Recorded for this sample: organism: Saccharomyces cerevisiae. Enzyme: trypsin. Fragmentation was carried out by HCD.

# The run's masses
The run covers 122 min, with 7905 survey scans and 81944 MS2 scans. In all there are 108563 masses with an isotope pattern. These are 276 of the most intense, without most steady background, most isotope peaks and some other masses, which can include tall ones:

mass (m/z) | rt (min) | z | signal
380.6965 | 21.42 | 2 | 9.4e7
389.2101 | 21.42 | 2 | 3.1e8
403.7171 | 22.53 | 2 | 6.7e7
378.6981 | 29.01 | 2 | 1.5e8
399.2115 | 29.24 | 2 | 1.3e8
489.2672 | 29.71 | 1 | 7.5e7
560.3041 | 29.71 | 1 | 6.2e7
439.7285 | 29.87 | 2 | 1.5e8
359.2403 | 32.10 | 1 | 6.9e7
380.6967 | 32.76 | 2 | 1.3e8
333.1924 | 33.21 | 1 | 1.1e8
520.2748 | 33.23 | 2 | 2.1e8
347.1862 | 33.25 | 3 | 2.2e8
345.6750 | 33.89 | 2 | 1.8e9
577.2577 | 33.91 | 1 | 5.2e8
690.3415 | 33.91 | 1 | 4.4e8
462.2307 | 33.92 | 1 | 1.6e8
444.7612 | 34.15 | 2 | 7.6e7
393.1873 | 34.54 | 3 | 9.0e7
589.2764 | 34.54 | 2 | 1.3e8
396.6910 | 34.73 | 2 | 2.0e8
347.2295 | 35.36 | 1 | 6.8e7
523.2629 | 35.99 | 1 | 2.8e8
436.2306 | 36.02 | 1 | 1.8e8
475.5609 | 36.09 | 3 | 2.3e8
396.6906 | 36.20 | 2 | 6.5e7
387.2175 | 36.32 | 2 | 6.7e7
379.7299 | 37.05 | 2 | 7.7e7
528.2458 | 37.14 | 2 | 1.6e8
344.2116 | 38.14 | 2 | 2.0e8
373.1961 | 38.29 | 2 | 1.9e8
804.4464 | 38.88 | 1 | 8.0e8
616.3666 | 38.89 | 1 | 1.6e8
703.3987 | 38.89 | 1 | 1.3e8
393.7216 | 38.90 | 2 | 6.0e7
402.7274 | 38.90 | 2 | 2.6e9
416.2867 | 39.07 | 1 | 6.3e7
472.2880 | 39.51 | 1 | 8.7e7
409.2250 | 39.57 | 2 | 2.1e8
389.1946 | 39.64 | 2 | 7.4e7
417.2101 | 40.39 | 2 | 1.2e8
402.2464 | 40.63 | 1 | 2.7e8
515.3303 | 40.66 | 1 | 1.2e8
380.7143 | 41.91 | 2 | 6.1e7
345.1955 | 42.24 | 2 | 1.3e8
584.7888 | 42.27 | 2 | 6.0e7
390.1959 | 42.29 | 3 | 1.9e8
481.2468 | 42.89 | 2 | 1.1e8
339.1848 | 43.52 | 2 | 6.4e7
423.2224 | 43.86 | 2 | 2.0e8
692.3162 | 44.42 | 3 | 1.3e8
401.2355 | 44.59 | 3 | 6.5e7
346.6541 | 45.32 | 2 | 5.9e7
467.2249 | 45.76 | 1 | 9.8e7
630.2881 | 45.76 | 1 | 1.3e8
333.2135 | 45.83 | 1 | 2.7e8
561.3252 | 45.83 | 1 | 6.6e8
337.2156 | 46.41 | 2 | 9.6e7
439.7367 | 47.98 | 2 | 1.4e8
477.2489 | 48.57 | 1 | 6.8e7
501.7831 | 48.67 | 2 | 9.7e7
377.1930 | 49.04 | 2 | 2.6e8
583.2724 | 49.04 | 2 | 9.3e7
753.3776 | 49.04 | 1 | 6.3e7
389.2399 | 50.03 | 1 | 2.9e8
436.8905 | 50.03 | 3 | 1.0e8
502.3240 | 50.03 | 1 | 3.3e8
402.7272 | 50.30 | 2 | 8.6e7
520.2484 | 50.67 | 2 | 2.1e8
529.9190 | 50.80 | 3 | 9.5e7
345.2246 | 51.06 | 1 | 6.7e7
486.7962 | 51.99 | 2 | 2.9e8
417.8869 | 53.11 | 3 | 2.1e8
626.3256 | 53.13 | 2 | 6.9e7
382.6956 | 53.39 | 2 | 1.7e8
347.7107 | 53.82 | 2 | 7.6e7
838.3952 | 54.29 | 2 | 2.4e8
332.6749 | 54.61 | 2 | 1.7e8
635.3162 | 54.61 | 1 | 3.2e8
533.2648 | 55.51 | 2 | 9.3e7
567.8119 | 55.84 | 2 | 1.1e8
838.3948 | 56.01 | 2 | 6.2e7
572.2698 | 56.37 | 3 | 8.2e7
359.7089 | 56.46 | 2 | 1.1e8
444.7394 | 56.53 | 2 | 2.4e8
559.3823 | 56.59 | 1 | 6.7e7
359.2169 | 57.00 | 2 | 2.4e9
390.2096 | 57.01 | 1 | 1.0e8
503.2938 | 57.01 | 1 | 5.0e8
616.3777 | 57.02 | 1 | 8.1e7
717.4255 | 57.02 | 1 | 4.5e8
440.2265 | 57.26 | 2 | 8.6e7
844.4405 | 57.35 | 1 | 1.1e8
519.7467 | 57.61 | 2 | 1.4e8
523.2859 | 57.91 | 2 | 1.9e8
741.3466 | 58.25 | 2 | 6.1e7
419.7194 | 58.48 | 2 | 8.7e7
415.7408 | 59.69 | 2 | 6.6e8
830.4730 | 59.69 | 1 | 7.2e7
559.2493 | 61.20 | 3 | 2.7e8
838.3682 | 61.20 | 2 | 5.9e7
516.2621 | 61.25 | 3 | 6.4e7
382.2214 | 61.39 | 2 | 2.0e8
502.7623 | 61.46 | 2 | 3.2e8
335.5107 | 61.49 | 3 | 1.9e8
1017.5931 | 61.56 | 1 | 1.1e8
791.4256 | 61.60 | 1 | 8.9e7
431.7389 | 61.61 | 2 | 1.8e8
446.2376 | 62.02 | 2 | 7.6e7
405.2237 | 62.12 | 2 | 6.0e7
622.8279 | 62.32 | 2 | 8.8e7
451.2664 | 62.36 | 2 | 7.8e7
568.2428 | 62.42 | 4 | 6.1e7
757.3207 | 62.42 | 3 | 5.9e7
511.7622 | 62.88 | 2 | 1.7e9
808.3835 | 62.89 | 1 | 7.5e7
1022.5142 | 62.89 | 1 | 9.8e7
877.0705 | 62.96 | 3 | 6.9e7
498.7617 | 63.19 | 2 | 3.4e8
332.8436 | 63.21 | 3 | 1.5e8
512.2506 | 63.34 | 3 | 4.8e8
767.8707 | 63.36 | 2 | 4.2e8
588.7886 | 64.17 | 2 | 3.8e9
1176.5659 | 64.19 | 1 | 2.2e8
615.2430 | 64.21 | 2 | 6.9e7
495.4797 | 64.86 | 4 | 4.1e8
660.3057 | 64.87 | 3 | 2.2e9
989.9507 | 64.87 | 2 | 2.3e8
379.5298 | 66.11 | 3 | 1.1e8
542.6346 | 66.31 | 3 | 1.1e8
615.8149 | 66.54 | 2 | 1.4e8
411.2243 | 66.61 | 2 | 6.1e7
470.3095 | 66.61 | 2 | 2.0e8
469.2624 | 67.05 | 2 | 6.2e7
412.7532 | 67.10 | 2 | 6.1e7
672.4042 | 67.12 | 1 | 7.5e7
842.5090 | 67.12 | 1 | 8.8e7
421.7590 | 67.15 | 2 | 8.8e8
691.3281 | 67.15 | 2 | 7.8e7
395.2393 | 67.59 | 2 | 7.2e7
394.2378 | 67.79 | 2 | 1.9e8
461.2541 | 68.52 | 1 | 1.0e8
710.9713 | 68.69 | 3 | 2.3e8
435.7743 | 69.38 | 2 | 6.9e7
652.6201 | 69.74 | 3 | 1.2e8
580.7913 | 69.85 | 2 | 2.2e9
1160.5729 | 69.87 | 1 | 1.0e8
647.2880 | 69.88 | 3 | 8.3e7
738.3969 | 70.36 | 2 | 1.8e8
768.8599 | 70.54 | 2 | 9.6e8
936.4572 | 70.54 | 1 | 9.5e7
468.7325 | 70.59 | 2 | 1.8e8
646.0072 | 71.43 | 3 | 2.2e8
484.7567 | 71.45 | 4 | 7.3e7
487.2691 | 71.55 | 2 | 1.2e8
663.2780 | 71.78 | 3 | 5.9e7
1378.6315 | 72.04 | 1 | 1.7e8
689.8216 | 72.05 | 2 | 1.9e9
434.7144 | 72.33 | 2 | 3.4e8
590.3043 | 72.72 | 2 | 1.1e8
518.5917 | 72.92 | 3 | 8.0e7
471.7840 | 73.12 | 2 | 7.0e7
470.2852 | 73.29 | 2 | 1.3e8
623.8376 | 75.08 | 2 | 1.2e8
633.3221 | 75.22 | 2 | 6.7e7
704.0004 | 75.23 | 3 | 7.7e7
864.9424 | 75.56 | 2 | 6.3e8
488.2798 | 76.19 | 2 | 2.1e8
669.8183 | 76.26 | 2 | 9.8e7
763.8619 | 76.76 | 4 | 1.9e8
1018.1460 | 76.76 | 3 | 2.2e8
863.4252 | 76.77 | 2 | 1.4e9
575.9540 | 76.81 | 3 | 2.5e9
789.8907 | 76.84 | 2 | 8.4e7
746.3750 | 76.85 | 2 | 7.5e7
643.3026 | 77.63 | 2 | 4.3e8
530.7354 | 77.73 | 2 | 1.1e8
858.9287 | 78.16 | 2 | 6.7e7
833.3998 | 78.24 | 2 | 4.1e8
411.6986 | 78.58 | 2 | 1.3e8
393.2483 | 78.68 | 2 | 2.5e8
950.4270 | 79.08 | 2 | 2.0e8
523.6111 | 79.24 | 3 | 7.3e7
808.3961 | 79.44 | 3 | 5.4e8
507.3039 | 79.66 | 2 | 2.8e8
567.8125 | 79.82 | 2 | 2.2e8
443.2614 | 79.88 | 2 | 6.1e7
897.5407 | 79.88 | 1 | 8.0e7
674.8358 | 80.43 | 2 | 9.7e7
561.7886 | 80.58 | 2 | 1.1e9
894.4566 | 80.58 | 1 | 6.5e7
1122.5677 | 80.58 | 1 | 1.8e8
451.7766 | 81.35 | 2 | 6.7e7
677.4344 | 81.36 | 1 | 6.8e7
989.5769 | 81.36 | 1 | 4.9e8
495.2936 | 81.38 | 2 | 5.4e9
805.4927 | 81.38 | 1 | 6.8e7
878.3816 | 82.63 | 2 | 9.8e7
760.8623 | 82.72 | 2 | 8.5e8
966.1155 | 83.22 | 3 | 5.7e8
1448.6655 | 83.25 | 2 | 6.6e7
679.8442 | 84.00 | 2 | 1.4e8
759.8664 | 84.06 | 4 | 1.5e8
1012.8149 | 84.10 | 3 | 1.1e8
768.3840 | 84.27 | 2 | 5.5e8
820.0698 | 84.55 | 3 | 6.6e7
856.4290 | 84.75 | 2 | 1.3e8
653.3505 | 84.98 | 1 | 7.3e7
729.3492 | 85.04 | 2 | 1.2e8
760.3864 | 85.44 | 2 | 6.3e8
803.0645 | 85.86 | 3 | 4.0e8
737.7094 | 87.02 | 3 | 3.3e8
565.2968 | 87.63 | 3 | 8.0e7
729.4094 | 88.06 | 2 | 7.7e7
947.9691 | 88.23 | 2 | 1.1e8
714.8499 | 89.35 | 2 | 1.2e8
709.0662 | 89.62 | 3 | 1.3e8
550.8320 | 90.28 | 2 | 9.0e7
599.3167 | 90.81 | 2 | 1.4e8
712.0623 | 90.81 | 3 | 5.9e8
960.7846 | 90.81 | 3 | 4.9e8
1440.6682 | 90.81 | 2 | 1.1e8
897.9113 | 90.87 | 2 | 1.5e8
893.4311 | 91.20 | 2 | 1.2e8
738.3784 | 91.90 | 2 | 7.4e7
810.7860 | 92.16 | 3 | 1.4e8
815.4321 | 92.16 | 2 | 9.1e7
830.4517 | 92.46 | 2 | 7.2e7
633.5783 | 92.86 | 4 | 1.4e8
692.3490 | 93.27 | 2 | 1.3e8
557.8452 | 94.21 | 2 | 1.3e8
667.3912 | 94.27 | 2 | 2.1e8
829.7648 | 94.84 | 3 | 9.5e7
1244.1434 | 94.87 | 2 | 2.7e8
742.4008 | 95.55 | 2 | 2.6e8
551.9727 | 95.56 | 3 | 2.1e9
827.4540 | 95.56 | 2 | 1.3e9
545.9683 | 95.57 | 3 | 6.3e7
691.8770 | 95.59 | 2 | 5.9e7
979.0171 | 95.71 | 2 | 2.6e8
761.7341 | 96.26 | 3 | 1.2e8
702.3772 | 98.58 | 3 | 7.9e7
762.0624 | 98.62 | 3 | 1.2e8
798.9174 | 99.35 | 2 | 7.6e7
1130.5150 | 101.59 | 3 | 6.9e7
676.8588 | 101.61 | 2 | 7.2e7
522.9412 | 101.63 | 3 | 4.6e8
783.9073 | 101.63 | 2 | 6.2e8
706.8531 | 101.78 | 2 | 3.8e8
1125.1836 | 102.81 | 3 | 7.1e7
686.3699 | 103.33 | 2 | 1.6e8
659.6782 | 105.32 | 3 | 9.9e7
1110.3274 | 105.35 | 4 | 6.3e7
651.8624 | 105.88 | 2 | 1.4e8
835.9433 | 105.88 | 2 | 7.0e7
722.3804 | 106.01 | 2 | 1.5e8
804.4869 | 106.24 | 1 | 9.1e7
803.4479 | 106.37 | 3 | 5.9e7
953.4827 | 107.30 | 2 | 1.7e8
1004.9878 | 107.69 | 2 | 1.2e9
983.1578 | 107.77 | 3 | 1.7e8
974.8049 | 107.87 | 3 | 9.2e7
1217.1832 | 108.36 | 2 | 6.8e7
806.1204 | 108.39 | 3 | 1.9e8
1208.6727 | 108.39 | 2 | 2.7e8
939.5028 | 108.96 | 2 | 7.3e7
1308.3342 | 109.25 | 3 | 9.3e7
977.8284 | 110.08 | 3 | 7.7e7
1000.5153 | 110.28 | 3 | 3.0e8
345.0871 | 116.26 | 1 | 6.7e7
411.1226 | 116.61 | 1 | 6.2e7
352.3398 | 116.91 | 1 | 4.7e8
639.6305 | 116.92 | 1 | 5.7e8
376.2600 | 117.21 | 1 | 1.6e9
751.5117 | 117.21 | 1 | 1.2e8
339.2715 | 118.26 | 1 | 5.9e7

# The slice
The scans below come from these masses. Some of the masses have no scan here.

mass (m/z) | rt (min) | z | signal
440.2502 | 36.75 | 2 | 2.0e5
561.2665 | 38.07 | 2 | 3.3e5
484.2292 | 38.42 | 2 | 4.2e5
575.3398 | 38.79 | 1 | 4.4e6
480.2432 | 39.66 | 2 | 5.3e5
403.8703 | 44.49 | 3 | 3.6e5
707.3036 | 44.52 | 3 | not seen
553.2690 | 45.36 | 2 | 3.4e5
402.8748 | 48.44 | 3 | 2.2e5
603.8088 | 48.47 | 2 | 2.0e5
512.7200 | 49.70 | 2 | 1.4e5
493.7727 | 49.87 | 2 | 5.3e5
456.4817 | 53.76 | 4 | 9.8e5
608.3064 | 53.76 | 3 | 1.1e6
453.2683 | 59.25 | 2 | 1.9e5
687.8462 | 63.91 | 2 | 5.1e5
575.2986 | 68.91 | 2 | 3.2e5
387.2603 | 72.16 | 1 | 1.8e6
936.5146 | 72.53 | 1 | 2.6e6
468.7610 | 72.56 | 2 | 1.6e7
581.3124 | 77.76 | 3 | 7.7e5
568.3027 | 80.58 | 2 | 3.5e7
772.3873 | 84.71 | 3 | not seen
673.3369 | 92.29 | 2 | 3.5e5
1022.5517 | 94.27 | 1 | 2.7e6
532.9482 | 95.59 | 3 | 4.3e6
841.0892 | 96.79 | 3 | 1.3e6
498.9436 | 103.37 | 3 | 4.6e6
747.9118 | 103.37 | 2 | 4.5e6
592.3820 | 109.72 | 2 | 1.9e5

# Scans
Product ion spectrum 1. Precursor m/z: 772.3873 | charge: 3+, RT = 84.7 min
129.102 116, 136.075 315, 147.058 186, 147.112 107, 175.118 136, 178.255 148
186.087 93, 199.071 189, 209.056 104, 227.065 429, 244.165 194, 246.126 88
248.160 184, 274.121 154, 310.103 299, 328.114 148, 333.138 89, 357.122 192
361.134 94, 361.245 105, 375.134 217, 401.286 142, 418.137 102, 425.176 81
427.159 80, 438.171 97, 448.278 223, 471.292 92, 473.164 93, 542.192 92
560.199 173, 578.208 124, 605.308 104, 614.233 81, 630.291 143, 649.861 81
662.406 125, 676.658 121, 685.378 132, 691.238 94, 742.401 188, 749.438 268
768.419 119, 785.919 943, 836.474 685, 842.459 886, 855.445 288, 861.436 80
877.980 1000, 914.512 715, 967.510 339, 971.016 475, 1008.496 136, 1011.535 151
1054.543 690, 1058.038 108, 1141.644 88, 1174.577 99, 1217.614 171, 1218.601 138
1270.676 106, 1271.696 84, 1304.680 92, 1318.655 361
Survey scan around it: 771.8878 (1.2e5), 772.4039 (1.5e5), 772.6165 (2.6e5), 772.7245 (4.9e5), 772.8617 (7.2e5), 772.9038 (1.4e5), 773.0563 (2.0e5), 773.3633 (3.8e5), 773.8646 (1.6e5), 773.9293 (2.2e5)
Potential peptides: {"EAC[+71.0371]WAISNASSGGLQRPDIIR": "highly likely, 90%"}
Interpreted peaks: 175.118 y1, 401.286 y3, 649.861 y12(2+), 685.378 y13(2+), 742.401 y14(2+), 785.919 y15(2+), 842.459 y16(2+), 877.980 y17(2+), 971.016 y18(2+), 1058.038 y19(2+), 375.134 b3, 357.122 b3-18, 614.233 b5-18

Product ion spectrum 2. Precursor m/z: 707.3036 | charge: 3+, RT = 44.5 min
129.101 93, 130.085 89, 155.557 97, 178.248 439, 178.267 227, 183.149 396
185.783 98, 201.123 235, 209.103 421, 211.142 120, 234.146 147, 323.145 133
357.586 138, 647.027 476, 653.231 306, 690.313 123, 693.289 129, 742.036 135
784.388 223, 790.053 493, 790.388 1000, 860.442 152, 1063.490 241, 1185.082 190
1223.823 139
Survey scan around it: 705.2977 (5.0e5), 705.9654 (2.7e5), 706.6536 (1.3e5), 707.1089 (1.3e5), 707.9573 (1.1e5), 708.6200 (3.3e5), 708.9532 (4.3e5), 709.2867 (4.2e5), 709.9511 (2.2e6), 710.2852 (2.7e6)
Potential peptides: no peptide assigned

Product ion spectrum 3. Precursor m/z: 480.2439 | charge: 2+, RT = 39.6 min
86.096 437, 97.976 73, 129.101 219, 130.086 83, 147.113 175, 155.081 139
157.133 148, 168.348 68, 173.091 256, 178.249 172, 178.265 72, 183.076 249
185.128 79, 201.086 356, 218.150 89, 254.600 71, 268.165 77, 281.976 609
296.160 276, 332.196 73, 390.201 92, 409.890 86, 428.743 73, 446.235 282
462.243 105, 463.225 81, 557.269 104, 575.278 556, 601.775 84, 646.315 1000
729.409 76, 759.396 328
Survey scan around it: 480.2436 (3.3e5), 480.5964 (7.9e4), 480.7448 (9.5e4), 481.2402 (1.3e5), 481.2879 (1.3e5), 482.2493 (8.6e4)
Potential peptides: {"EALAENNAK": "almost certain, 99%"}
Interpreted peaks: 147.113 y1, 218.150 y2, 332.196 y3, 446.235 y4, 575.278 y5, 646.315 y6, 759.396 y7, 201.086 b2, 129.101 y1-18, 130.086 y1-17, 557.269 y5-18, 183.076 b2-18, 296.160 b3-18, 173.091 a2, 157.133 int AL-28, 185.128 int AL, 86.096 imm(L/I)

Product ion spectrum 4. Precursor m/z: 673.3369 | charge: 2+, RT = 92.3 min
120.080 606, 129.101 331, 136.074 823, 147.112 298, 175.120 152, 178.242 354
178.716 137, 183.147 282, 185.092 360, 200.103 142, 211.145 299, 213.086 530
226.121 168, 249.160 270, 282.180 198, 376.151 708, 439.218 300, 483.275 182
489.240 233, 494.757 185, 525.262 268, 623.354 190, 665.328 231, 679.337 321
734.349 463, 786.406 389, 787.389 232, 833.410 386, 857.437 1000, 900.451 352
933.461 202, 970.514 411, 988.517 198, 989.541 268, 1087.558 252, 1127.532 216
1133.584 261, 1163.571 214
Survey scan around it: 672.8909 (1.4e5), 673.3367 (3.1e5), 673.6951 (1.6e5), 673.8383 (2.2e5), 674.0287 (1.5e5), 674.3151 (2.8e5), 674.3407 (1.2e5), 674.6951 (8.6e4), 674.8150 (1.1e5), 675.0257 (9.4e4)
Potential peptides: {"DPYLAYIAYEK": "almost certain, 99%"}
Interpreted peaks: 147.112 y1, 439.218 y3, 786.406 y6, 857.437 y7, 970.514 y8, 1133.584 y9, 213.086 b2, 376.151 b3, 489.240 b4, 129.101 y1-18, 185.092 a2, 136.074 imm(Y)

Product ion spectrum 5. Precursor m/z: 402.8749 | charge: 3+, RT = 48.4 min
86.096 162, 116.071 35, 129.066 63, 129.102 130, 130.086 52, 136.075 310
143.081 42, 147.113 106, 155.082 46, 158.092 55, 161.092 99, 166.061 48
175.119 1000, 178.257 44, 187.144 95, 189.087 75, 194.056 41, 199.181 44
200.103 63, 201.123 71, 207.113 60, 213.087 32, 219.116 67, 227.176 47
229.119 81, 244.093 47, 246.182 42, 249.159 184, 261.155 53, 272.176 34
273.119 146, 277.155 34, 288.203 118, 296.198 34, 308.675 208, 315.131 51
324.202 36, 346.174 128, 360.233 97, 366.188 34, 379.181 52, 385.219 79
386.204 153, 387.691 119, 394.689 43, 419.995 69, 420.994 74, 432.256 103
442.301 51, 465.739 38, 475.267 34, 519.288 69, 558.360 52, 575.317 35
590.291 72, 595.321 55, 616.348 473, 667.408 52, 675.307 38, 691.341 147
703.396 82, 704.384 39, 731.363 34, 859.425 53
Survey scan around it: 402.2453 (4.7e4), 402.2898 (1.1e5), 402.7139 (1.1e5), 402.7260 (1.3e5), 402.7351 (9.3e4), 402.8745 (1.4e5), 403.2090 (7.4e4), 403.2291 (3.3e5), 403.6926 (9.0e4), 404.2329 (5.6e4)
Potential peptides: {"LYAGADPDTKR": "almost certain, 99%"}
Interpreted peaks: 175.119 y1, 519.288 y4, 616.348 y5, 308.675 y5(2+), 731.363 y6, 366.188 y6(2+), 859.425 y8, 465.739 y9(2+), 277.155 b2, 158.092 y1-17, 249.159 a2, 129.066 int AG, 200.103 int AGA, 213.087 int DP, 244.093 int GAD, 315.131 int AGAD, 86.096 imm(L/I), 136.075 imm(Y)

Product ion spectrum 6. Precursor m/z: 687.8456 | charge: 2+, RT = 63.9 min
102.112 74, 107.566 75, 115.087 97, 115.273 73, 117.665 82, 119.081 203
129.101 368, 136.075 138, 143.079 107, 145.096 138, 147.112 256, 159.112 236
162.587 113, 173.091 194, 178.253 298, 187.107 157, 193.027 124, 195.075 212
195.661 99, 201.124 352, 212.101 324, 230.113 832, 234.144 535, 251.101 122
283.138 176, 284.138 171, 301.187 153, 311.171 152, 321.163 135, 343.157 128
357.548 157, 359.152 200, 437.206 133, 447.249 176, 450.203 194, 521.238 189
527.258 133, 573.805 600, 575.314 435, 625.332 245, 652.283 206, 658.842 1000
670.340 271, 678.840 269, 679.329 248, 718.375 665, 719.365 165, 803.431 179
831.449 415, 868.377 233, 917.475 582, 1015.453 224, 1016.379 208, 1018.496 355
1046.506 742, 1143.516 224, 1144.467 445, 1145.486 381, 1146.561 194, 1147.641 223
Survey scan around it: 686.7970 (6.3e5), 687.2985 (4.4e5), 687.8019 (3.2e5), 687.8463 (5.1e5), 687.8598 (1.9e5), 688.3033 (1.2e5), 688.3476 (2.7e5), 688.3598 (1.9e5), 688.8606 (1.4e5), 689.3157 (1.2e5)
Potential peptides: {"AASVENDLGANVSK": "almost certain, 99%"}
Interpreted peaks: 147.112 y1, 234.144 y2, 447.249 y4, 575.314 y6, 803.431 y8, 917.475 y9, 1046.506 y10, 143.079 b2, 230.113 b3, 129.101 y1-18, 212.101 b3-18, 311.171 b4-18, 115.087 a2, 678.840 precursor-18(2+), 679.329 precursor-17(2+), 343.157 int VEN

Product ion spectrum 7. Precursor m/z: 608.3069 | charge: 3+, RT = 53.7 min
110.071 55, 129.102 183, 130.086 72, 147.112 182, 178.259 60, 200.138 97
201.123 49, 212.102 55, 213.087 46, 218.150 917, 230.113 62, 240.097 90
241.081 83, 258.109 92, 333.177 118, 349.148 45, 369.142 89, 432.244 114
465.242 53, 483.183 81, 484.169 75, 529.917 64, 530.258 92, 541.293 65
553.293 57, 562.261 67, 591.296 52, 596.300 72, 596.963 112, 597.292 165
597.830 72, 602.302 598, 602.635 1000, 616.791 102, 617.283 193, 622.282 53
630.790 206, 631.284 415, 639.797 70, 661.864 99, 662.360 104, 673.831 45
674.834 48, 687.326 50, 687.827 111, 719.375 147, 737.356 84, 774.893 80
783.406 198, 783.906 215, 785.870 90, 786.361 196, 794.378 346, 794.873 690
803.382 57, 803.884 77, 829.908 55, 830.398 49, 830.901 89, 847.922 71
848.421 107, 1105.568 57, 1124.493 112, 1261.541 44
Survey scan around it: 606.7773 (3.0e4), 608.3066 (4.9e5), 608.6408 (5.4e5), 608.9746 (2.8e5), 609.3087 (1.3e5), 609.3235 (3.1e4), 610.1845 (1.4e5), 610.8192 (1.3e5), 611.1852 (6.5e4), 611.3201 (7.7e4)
Potential peptides: {"QEQDQIRNEHIVDAK": "almost certain, 99%"}
Interpreted peaks: 147.112 y1, 218.150 y2, 333.177 y3, 432.244 y4, 541.293 y9(2+), 597.830 y10(2+), 661.864 y11(2+), 719.375 y12(2+), 783.406 y13(2+), 847.922 y14(2+), 258.109 b2, 639.797 b10(2+), 803.382 b13(2+), 129.102 y1-18, 130.086 y1-17, 200.138 y2-18, 201.123 y2-17, 774.893 y13-17(2+), 240.097 b2-18, 241.081 b2-17, 369.142 b3-17, 483.183 b4-18, 484.169 b4-17, 1124.493 b9-17, 562.261 b9-18(2+), 1261.541 b10-17, 630.790 b10-18(2+), 631.284 b10-17(2+), 687.326 b11-18(2+), 687.827 b11-17(2+), 737.356 b12-17(2+), 794.378 b13-18(2+), 794.873 b13-17(2+), 829.908 b14-18(2+), 830.398 b14-17(2+), 230.113 a2, 602.302 precursor-18(3+), 602.635 precursor-17(3+), 465.242 int HIVD, 110.071 imm(H), 662.360 y11(2+)+i, 783.906 y13(2+)+i, 803.884 b13(2+)+i, 830.901 b14-17(2+)+i, 848.421 y14(2+)+i

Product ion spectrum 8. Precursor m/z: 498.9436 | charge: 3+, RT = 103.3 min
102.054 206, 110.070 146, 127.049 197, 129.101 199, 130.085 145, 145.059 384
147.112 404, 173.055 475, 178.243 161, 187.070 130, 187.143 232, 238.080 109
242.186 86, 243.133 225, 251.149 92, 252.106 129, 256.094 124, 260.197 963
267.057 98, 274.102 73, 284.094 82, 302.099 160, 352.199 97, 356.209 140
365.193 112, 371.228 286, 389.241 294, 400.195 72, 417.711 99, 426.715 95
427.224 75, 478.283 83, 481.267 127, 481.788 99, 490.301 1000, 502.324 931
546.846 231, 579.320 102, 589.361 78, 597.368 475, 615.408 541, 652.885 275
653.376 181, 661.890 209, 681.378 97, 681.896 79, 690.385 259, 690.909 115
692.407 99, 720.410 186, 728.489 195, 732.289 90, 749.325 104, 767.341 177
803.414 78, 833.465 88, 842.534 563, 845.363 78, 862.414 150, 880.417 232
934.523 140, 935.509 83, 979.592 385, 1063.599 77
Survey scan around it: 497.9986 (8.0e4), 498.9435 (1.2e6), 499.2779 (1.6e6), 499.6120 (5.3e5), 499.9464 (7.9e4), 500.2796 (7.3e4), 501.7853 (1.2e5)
Potential peptides: {"DGETLHNLLLELK": "almost certain, 99%"}
Interpreted peaks: 147.112 y1, 260.197 y2, 389.241 y3, 502.324 y4, 615.408 y5, 728.489 y6, 842.534 y7, 979.592 y8, 490.301 y8(2+), 546.846 y9(2+), 597.368 y10(2+), 661.890 y11(2+), 173.055 b2, 302.099 b3, 767.341 b7, 880.417 b8, 129.101 y1-18, 130.085 y1-17, 242.186 y2-18, 371.228 y3-18, 481.788 y8-17(2+), 652.885 y11-18(2+), 653.376 y11-17(2+), 681.896 y12-17(2+), 749.325 b7-18, 862.414 b8-18, 145.059 a2, 274.102 a3, 187.070 int GE, 243.133 int LE, 251.149 int LH, 352.199 int TLH, 365.193 int LHN, 102.054 imm(E), 110.070 imm(H)

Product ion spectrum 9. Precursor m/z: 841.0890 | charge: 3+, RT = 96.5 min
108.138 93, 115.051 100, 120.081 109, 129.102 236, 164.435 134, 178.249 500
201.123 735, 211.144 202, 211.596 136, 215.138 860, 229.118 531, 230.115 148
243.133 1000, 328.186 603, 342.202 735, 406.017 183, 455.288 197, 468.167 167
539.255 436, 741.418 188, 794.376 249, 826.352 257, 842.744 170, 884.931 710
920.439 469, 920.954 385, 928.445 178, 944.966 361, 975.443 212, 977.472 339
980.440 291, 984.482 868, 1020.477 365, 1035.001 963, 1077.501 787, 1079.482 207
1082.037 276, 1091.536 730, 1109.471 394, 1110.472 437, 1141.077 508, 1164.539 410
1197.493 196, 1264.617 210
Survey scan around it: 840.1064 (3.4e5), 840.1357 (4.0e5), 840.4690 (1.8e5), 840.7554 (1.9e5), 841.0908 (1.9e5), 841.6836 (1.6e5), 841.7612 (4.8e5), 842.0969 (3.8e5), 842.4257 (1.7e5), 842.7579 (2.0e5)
Potential peptides: {"DIVMTQAPLSVSVTPGESASISC[+71.0371]R isolated at M+2": "about even, 60%", "other": "about even, 40%"}
Interpreted peaks: 794.376 y7, 980.440 y9, 1077.501 y10, 539.255 y10(2+), 229.118 b2, 328.186 b3, 201.123 a2

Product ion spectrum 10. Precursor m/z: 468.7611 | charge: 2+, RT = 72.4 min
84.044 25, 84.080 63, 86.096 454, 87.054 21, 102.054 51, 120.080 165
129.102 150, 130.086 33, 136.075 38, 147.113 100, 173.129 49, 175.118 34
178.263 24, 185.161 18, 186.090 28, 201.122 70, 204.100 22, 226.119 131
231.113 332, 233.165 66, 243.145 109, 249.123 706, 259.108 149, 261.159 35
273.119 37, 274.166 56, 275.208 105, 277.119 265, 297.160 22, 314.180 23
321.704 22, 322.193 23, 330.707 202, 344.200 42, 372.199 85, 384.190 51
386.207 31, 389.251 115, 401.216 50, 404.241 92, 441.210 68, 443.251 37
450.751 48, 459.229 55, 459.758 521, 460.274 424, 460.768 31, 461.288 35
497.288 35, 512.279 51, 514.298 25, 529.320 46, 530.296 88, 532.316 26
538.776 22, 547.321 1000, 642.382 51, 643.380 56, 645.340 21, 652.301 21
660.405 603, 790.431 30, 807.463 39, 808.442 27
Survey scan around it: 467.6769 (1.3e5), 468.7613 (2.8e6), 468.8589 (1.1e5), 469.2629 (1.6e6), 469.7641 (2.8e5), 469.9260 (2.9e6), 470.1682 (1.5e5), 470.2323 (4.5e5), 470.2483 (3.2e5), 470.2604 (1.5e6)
Potential peptides: {"EFLSANKK": "almost certain, 99%"}
Interpreted peaks: 147.113 y1, 275.208 y2, 389.251 y3, 547.321 y5, 274.166 y5(2+), 660.405 y6, 330.707 y6(2+), 404.241 y7(2+), 277.119 b2, 129.102 y1-18, 130.086 y1-17, 530.296 y5-17, 643.380 y6-17, 321.704 y6-18(2+), 322.193 y6-17(2+), 259.108 b2-18, 459.229 b4-18, 102.054 a1, 249.123 a2, 459.758 precursor-18(2+), 173.129 int LS-28, 186.090 int AN, 201.122 int LS, 233.165 int FL-28, 243.145 int NK, 261.159 int FL, 273.119 int SAN, 386.207 int LSAN, 401.216 int SANK, 84.044 imm(E-18), 84.080 imm(K-17), 86.096 imm(L/I), 87.054 imm(N), 120.080 imm(F)

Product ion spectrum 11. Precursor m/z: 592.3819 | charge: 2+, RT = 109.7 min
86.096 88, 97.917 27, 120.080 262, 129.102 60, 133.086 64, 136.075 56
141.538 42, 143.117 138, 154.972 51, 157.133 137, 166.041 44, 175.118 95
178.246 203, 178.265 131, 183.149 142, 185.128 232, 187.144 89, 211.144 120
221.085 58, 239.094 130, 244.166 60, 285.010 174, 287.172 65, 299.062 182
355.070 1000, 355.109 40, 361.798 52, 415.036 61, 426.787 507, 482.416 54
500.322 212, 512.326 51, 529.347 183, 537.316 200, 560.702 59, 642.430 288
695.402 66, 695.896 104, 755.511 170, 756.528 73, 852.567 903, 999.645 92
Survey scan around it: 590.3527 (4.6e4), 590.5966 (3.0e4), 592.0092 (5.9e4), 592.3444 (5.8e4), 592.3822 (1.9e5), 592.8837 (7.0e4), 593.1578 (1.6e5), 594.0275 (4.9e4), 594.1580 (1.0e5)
Potential peptides: {"ALFPLLLQLR": "almost certain, 99%"}
Interpreted peaks: 175.118 y1, 529.347 y4, 642.430 y5, 755.511 y6, 852.567 y7, 426.787 y7(2+), 999.645 y8, 500.322 y8(2+), 185.128 b2, 512.326 y4-17, 157.133 a2, 183.149 int PL-28, 211.144 int PL, 86.096 imm(L/I), 120.080 imm(F)

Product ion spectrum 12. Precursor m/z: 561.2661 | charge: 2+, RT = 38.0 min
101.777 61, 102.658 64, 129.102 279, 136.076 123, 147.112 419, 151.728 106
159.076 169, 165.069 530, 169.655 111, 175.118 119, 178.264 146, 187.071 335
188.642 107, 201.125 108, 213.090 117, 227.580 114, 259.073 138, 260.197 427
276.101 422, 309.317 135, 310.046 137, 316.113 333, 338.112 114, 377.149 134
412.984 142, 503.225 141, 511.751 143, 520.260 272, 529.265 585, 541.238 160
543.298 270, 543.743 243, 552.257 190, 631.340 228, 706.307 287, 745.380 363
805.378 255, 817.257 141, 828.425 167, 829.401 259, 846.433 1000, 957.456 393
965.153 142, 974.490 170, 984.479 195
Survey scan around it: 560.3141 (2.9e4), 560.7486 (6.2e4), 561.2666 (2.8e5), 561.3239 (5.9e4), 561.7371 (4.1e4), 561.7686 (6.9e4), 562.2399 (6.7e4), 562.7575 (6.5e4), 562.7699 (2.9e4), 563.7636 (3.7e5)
Potential peptides: {"M[Oxidation]QTNNQELK": "almost certain, 99%"}
Interpreted peaks: 147.112 y1, 260.197 y2, 631.340 y5, 745.380 y6, 846.433 y7, 974.490 y8, 276.101 b2, 377.149 b3, 129.102 y1-18, 828.425 y7-18, 829.401 y7-17, 957.456 y8-17, 259.073 b2-17, 541.238 b5-64, 529.265 precursor-64(2+), 552.257 precursor-18(2+)

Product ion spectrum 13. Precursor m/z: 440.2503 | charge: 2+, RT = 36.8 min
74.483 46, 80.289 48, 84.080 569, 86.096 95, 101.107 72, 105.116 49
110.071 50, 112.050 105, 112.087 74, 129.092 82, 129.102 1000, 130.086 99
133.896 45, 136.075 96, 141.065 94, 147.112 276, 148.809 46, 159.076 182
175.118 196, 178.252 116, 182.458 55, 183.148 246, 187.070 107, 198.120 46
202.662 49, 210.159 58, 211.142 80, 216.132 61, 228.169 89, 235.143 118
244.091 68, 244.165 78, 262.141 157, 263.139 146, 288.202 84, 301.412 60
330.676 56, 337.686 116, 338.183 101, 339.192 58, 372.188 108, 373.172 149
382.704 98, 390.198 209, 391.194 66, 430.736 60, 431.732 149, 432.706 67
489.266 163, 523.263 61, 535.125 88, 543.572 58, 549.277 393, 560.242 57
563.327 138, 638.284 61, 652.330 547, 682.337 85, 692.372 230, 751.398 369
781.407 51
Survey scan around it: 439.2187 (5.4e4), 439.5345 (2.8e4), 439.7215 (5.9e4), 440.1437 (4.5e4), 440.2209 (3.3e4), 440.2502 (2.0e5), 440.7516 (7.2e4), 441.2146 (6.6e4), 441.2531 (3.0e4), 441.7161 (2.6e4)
Potential peptides: {"KVYVQDK": "almost certain, 99%"}
Interpreted peaks: 147.112 y1, 262.141 y2, 390.198 y3, 489.266 y4, 652.330 y5, 751.398 y6, 228.169 b2, 129.102 y1-18, 130.086 y1-17, 372.188 y3-18, 373.172 y3-17, 210.159 b2-18, 211.142 b2-17, 101.107 a1, 431.732 precursor-17(2+), 391.194 int YVQ, 84.080 imm(K-17), 136.075 imm(Y)

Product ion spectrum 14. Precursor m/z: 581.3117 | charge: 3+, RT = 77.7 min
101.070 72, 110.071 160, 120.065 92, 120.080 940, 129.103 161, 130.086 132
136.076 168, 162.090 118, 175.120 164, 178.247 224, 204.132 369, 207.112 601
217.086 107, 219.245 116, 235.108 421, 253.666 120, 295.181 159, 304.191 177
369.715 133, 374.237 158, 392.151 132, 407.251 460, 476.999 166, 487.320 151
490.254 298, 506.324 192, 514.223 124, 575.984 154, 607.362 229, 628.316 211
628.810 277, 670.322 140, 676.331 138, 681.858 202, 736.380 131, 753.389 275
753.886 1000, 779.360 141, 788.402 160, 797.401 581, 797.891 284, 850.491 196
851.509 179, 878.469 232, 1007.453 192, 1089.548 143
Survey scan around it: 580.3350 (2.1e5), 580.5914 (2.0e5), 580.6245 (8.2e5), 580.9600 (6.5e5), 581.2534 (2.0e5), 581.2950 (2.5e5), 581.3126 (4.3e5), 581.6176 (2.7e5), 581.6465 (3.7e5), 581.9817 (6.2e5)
Potential peptides: {"RIHVTQEDFELAVGK": "almost certain, 99%"}
Interpreted peaks: 204.132 y2, 374.237 y4, 487.320 y5, 878.469 y8, 407.251 b3, 506.324 b4, 253.666 b4(2+), 607.362 b5, 304.191 b5(2+), 490.254 b8(2+), 628.316 b10(2+), 129.103 y1-18, 130.086 y1-17, 295.181 b5-18(2+), 676.331 b11-17(2+), 101.070 imm(Q), 110.071 imm(H), 120.080 imm(F)

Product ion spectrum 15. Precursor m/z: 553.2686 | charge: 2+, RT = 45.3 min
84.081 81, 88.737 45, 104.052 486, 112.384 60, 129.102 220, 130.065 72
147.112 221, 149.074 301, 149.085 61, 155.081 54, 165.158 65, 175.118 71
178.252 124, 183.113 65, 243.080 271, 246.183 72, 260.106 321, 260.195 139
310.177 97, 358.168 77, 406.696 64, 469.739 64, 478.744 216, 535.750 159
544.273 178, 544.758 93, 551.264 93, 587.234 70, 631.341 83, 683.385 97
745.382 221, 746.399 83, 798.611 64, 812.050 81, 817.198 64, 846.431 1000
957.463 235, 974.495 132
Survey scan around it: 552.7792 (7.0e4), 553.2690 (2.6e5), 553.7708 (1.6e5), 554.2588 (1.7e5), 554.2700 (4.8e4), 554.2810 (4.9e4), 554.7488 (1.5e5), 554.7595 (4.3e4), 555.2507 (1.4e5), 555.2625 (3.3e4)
Compared with scan 12, the neutral mass is about 16.00 Da lighter. The peaks in common include that scan's y1, y2, y5, y6, y7 and y8. Shifted by that mass: scan 12's b2 to 260.106.
Potential peptides: {"MQTNNQELK": "almost certain, 99%"}
Interpreted peaks: 147.112 y1, 260.195 y2, 631.341 y5, 745.382 y6, 846.431 y7, 974.495 y8, 260.106 b2, 129.102 y1-18, 957.463 y8-17, 478.744 y8-18(2+), 243.080 b2-17, 544.758 precursor-17(2+), 84.081 imm(K-17), 104.052 imm(M)

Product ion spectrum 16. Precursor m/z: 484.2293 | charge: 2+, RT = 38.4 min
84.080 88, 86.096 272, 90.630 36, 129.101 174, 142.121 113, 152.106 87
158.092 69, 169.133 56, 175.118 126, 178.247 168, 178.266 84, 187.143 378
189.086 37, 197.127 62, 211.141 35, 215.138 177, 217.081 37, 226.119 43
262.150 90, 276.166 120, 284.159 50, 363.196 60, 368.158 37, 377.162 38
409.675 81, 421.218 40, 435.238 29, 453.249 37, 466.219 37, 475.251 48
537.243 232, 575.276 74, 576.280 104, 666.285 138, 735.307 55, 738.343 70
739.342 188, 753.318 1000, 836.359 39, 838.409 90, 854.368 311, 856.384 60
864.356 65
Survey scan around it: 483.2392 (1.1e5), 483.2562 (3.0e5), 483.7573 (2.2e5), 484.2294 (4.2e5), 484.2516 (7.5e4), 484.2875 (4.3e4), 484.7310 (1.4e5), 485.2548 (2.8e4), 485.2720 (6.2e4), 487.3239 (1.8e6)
Potential peptides: {"LTSEC[+71.0371]TSR": "highly likely, 90%"}
Interpreted peaks: 175.118 y1, 262.150 y2, 363.196 y3, 537.243 y4, 666.285 y5, 753.318 y6, 377.162 y6(2+), 854.368 y7, 215.138 b2, 158.092 y1-17, 735.307 y6-18, 368.158 y6-18(2+), 836.359 y7-18, 197.127 b2-18, 284.159 b3-18, 187.143 a2, 189.086 int TS, 217.081 int SE, 86.096 imm(L/I)

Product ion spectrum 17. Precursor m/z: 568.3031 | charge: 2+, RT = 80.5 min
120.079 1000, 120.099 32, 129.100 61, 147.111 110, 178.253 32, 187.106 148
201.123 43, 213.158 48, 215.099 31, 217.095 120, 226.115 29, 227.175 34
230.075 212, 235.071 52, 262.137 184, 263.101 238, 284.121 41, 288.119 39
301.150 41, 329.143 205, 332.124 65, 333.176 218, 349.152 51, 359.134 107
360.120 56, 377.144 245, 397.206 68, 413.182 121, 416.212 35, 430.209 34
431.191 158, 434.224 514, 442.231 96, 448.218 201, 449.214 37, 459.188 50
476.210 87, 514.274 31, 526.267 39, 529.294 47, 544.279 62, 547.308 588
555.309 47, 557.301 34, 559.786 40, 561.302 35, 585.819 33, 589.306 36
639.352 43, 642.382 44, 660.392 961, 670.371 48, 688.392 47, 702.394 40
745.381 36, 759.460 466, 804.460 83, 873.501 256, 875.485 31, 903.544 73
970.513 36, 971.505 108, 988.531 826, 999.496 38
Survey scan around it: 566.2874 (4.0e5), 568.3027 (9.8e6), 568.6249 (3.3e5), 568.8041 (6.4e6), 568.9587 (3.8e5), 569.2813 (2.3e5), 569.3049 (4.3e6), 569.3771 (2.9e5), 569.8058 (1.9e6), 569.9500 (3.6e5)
Potential peptides: {"FN[Deamidated]NVLLTADK": "almost certain, 99%"}
Interpreted peaks: 147.111 y1, 262.137 y2, 333.176 y3, 434.224 y4, 547.308 y5, 660.392 y6, 759.460 y7, 873.501 y8, 988.531 y9, 263.101 b2, 377.144 b3, 476.210 b4, 416.212 y4-18, 529.294 y5-18, 642.382 y6-18, 970.513 y9-18, 971.505 y9-17, 359.134 b3-18, 360.120 b3-17, 459.188 b4-17, 349.152 a3, 448.218 a4, 559.786 precursor-17(2+), 213.158 int VL, 227.175 int LL, 230.075 int N[Deamidated]N, 288.119 int TAD, 329.143 int N[Deamidated]NV, 442.231 int N[Deamidated]NVL, 120.079 imm(F)

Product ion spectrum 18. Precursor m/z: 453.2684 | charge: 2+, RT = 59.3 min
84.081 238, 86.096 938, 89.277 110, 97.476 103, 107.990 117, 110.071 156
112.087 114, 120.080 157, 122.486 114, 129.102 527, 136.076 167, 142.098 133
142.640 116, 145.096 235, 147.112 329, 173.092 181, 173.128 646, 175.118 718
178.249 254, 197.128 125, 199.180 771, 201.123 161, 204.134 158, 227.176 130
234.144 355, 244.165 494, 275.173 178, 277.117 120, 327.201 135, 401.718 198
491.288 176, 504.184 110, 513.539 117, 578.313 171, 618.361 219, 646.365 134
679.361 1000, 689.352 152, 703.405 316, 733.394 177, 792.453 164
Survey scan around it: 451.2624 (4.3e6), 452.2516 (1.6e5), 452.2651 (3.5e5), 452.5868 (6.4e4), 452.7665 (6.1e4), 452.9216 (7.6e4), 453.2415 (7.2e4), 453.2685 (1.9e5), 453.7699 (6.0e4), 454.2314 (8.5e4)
Potential peptides: {"LLTSSGISK": "almost certain, 99%"}
Interpreted peaks: 147.112 y1, 234.144 y2, 491.288 y5, 578.313 y6, 679.361 y7, 792.453 y8, 227.176 b2, 129.102 y1-18, 199.180 a2, 84.081 imm(K-17), 86.096 imm(L/I)

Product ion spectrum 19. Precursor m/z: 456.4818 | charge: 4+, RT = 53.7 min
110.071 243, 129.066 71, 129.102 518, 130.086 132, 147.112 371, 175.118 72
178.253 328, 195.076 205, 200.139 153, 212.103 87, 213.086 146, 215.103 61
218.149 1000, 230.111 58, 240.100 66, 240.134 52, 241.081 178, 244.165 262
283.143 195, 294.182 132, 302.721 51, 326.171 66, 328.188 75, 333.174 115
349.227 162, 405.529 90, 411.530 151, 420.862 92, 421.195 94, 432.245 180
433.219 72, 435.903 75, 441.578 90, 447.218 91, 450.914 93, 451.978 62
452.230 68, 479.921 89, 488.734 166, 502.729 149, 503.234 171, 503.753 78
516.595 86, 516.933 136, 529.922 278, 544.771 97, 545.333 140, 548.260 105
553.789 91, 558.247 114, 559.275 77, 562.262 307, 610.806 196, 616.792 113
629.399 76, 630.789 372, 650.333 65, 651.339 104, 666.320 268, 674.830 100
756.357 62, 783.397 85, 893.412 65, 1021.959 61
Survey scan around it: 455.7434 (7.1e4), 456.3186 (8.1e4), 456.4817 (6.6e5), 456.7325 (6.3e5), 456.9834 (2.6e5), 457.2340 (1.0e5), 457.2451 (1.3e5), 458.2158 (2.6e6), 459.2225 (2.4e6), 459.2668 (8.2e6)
Same neutral mass as scan 7, at another charge and at about the same time. Recurring here: scan 7's y1, y2, y3, y4 and y13(2+).
Potential peptides: {"QEQDQIRNEHIVDAK": "almost certain, 99%"}
Interpreted peaks: 147.112 y1, 218.149 y2, 333.174 y3, 432.245 y4, 545.333 y5, 441.578 y11(3+), 479.921 y12(3+), 783.397 y13(2+), 129.102 y1-18, 130.086 y1-17, 200.139 y2-18, 240.100 b2-18, 241.081 b2-17, 562.262 b9-18(2+), 630.789 b10-18(2+), 230.111 a2, 451.978 precursor-18(4+), 452.230 precursor-17(4+), 328.188 int IVD, 110.071 imm(H)

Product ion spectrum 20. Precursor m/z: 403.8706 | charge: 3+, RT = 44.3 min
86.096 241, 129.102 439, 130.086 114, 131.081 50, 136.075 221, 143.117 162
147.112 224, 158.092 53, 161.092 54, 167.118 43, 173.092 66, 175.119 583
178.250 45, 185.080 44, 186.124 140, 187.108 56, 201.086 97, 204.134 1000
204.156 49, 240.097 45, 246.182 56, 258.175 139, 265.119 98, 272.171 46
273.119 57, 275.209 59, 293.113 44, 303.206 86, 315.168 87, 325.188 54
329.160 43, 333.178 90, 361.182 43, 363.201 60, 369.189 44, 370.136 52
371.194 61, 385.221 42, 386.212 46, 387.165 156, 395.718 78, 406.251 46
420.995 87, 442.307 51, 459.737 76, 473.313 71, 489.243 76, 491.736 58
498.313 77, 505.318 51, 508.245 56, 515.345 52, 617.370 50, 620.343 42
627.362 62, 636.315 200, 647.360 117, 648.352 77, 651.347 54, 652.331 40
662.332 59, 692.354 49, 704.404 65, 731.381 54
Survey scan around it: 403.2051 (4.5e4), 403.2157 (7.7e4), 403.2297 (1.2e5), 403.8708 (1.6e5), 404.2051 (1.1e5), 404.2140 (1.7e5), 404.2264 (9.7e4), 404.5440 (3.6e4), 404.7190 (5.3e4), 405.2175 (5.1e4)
Potential peptides: {"INSM[Oxidation]QDVMKK": "highly likely, 90%"}
Interpreted peaks: 147.112 y1, 275.209 y2, 406.251 y3, 505.318 y4, 620.343 y5, 491.736 y8(2+), 315.168 b3, 129.102 y1-18, 130.086 y1-17, 731.381 y6-17, 86.096 imm(L/I)

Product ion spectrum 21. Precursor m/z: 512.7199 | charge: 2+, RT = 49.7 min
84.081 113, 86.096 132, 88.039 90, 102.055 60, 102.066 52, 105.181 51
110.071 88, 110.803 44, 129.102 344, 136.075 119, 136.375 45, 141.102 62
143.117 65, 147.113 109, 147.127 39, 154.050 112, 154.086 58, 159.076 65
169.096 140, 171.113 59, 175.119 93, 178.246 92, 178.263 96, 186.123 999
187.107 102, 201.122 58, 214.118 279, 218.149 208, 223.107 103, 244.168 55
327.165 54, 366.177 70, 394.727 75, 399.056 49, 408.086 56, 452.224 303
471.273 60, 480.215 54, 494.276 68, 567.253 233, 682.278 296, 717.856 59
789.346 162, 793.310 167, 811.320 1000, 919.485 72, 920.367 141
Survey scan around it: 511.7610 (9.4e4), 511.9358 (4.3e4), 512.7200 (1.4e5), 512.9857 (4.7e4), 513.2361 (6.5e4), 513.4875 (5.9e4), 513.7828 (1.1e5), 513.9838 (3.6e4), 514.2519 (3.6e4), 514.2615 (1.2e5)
Potential peptides: {"NVEDDGYGR": "almost certain, 99%"}
Interpreted peaks: 175.119 y1, 452.224 y4, 567.253 y5, 682.278 y6, 811.320 y7, 214.118 b2, 186.123 a2, 88.039 imm(D), 102.055 imm(E), 136.075 imm(Y)

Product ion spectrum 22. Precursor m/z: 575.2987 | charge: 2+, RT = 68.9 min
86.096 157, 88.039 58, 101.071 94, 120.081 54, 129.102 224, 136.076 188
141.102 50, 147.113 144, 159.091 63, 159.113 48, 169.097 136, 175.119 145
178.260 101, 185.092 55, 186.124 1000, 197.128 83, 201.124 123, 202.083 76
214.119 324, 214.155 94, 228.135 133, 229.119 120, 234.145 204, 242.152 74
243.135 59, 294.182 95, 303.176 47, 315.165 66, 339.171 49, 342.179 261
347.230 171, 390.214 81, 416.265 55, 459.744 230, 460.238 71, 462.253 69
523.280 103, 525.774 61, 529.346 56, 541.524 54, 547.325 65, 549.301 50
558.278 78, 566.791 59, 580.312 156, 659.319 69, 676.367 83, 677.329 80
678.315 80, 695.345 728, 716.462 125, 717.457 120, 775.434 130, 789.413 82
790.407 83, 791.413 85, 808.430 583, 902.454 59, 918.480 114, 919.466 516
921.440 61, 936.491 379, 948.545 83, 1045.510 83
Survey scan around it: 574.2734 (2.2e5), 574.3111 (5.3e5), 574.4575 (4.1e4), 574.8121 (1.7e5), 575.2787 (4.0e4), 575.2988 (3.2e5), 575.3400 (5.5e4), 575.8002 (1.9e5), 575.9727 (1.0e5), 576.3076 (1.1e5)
Potential peptides: {"NVQIN[Deamidated]GTQFK": "almost certain, 99%"}
Interpreted peaks: 147.113 y1, 294.182 y2, 523.280 y4, 580.312 y5, 695.345 y6, 808.430 y7, 936.491 y8, 214.119 b2, 342.179 b3, 129.102 y1-18, 677.329 y6-18, 678.315 y6-17, 339.171 y6-18(2+), 790.407 y7-18, 791.413 y7-17, 918.480 y8-18, 919.466 y8-17, 459.744 y8-18(2+), 460.238 y8-17(2+), 186.124 a2, 566.791 precursor-17(2+), 201.124 int IN[Deamidated]-28, 214.155 int QI-28, 228.135 int VQ, 229.119 int IN[Deamidated], 242.152 int QI, 86.096 imm(L/I), 101.071 imm(Q), 120.081 imm(F)

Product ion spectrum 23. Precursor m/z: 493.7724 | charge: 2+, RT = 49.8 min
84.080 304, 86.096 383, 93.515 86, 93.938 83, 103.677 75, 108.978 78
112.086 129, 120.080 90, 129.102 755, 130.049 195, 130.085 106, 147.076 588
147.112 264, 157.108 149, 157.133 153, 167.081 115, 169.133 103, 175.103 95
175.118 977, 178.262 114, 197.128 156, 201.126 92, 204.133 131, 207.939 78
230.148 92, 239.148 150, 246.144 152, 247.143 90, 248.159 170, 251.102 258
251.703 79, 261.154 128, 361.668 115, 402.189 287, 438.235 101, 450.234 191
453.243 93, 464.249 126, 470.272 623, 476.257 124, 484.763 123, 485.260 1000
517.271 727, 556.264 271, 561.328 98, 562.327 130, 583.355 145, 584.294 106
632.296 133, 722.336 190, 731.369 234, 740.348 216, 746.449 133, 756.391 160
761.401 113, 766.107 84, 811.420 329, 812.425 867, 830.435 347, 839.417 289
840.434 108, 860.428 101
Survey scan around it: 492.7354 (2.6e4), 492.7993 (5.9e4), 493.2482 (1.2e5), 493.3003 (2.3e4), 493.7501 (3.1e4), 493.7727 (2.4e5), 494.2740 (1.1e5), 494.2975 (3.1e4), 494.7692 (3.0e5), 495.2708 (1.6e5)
Potential peptides: {"RVVDINDR": "almost certain, 99%"}
Interpreted peaks: 175.118 y1, 517.271 y4, 632.296 y5, 731.369 y6, 830.435 y7, 470.272 b4, 583.355 b5, 812.425 b7, 157.108 y1-18, 239.148 b2-17, 453.243 b4-17, 484.763 precursor-18(2+), 485.260 precursor-17(2+), 86.096 imm(L/I), 112.086 imm(R-17)

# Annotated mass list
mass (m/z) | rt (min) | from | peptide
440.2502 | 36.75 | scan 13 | KVYVQDK
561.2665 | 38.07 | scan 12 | M[Oxidation]QTNNQELK
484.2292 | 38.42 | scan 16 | LTSEC[+71.0371]TSR
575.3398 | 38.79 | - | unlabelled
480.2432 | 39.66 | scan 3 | EALAENNAK
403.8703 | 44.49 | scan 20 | INSM[Oxidation]QDVMKK
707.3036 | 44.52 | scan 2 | unlabelled
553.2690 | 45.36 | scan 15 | MQTNNQELK
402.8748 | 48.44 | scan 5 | LYAGADPDTKR
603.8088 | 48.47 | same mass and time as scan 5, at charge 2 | LYAGADPDTKR
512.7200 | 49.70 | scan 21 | NVEDDGYGR
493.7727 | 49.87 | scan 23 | RVVDINDR
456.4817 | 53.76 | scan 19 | QEQDQIRNEHIVDAK
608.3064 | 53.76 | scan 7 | QEQDQIRNEHIVDAK
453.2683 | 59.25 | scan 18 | LLTSSGISK
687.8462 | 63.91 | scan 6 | AASVENDLGANVSK
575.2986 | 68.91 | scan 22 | NVQIN[Deamidated]GTQFK
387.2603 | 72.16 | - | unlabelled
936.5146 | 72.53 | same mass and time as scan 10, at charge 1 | EFLSANKK
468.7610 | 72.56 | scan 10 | EFLSANKK
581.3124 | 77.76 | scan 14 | RIHVTQEDFELAVGK
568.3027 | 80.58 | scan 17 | FN[Deamidated]NVLLTADK
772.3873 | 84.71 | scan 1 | EAC[+71.0371]WAISNASSGGLQRPDIIR
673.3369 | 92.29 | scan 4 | DPYLAYIAYEK
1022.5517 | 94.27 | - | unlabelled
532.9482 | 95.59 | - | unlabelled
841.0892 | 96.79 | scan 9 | DIVMTQAPLSVSVTPGESASISC[+71.0371]R isolated at M+2 (uncertain)
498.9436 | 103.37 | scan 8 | DGETLHNLLLELK
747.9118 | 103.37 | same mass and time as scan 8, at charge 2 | DGETLHNLLLELK
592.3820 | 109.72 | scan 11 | ALFPLLLQLR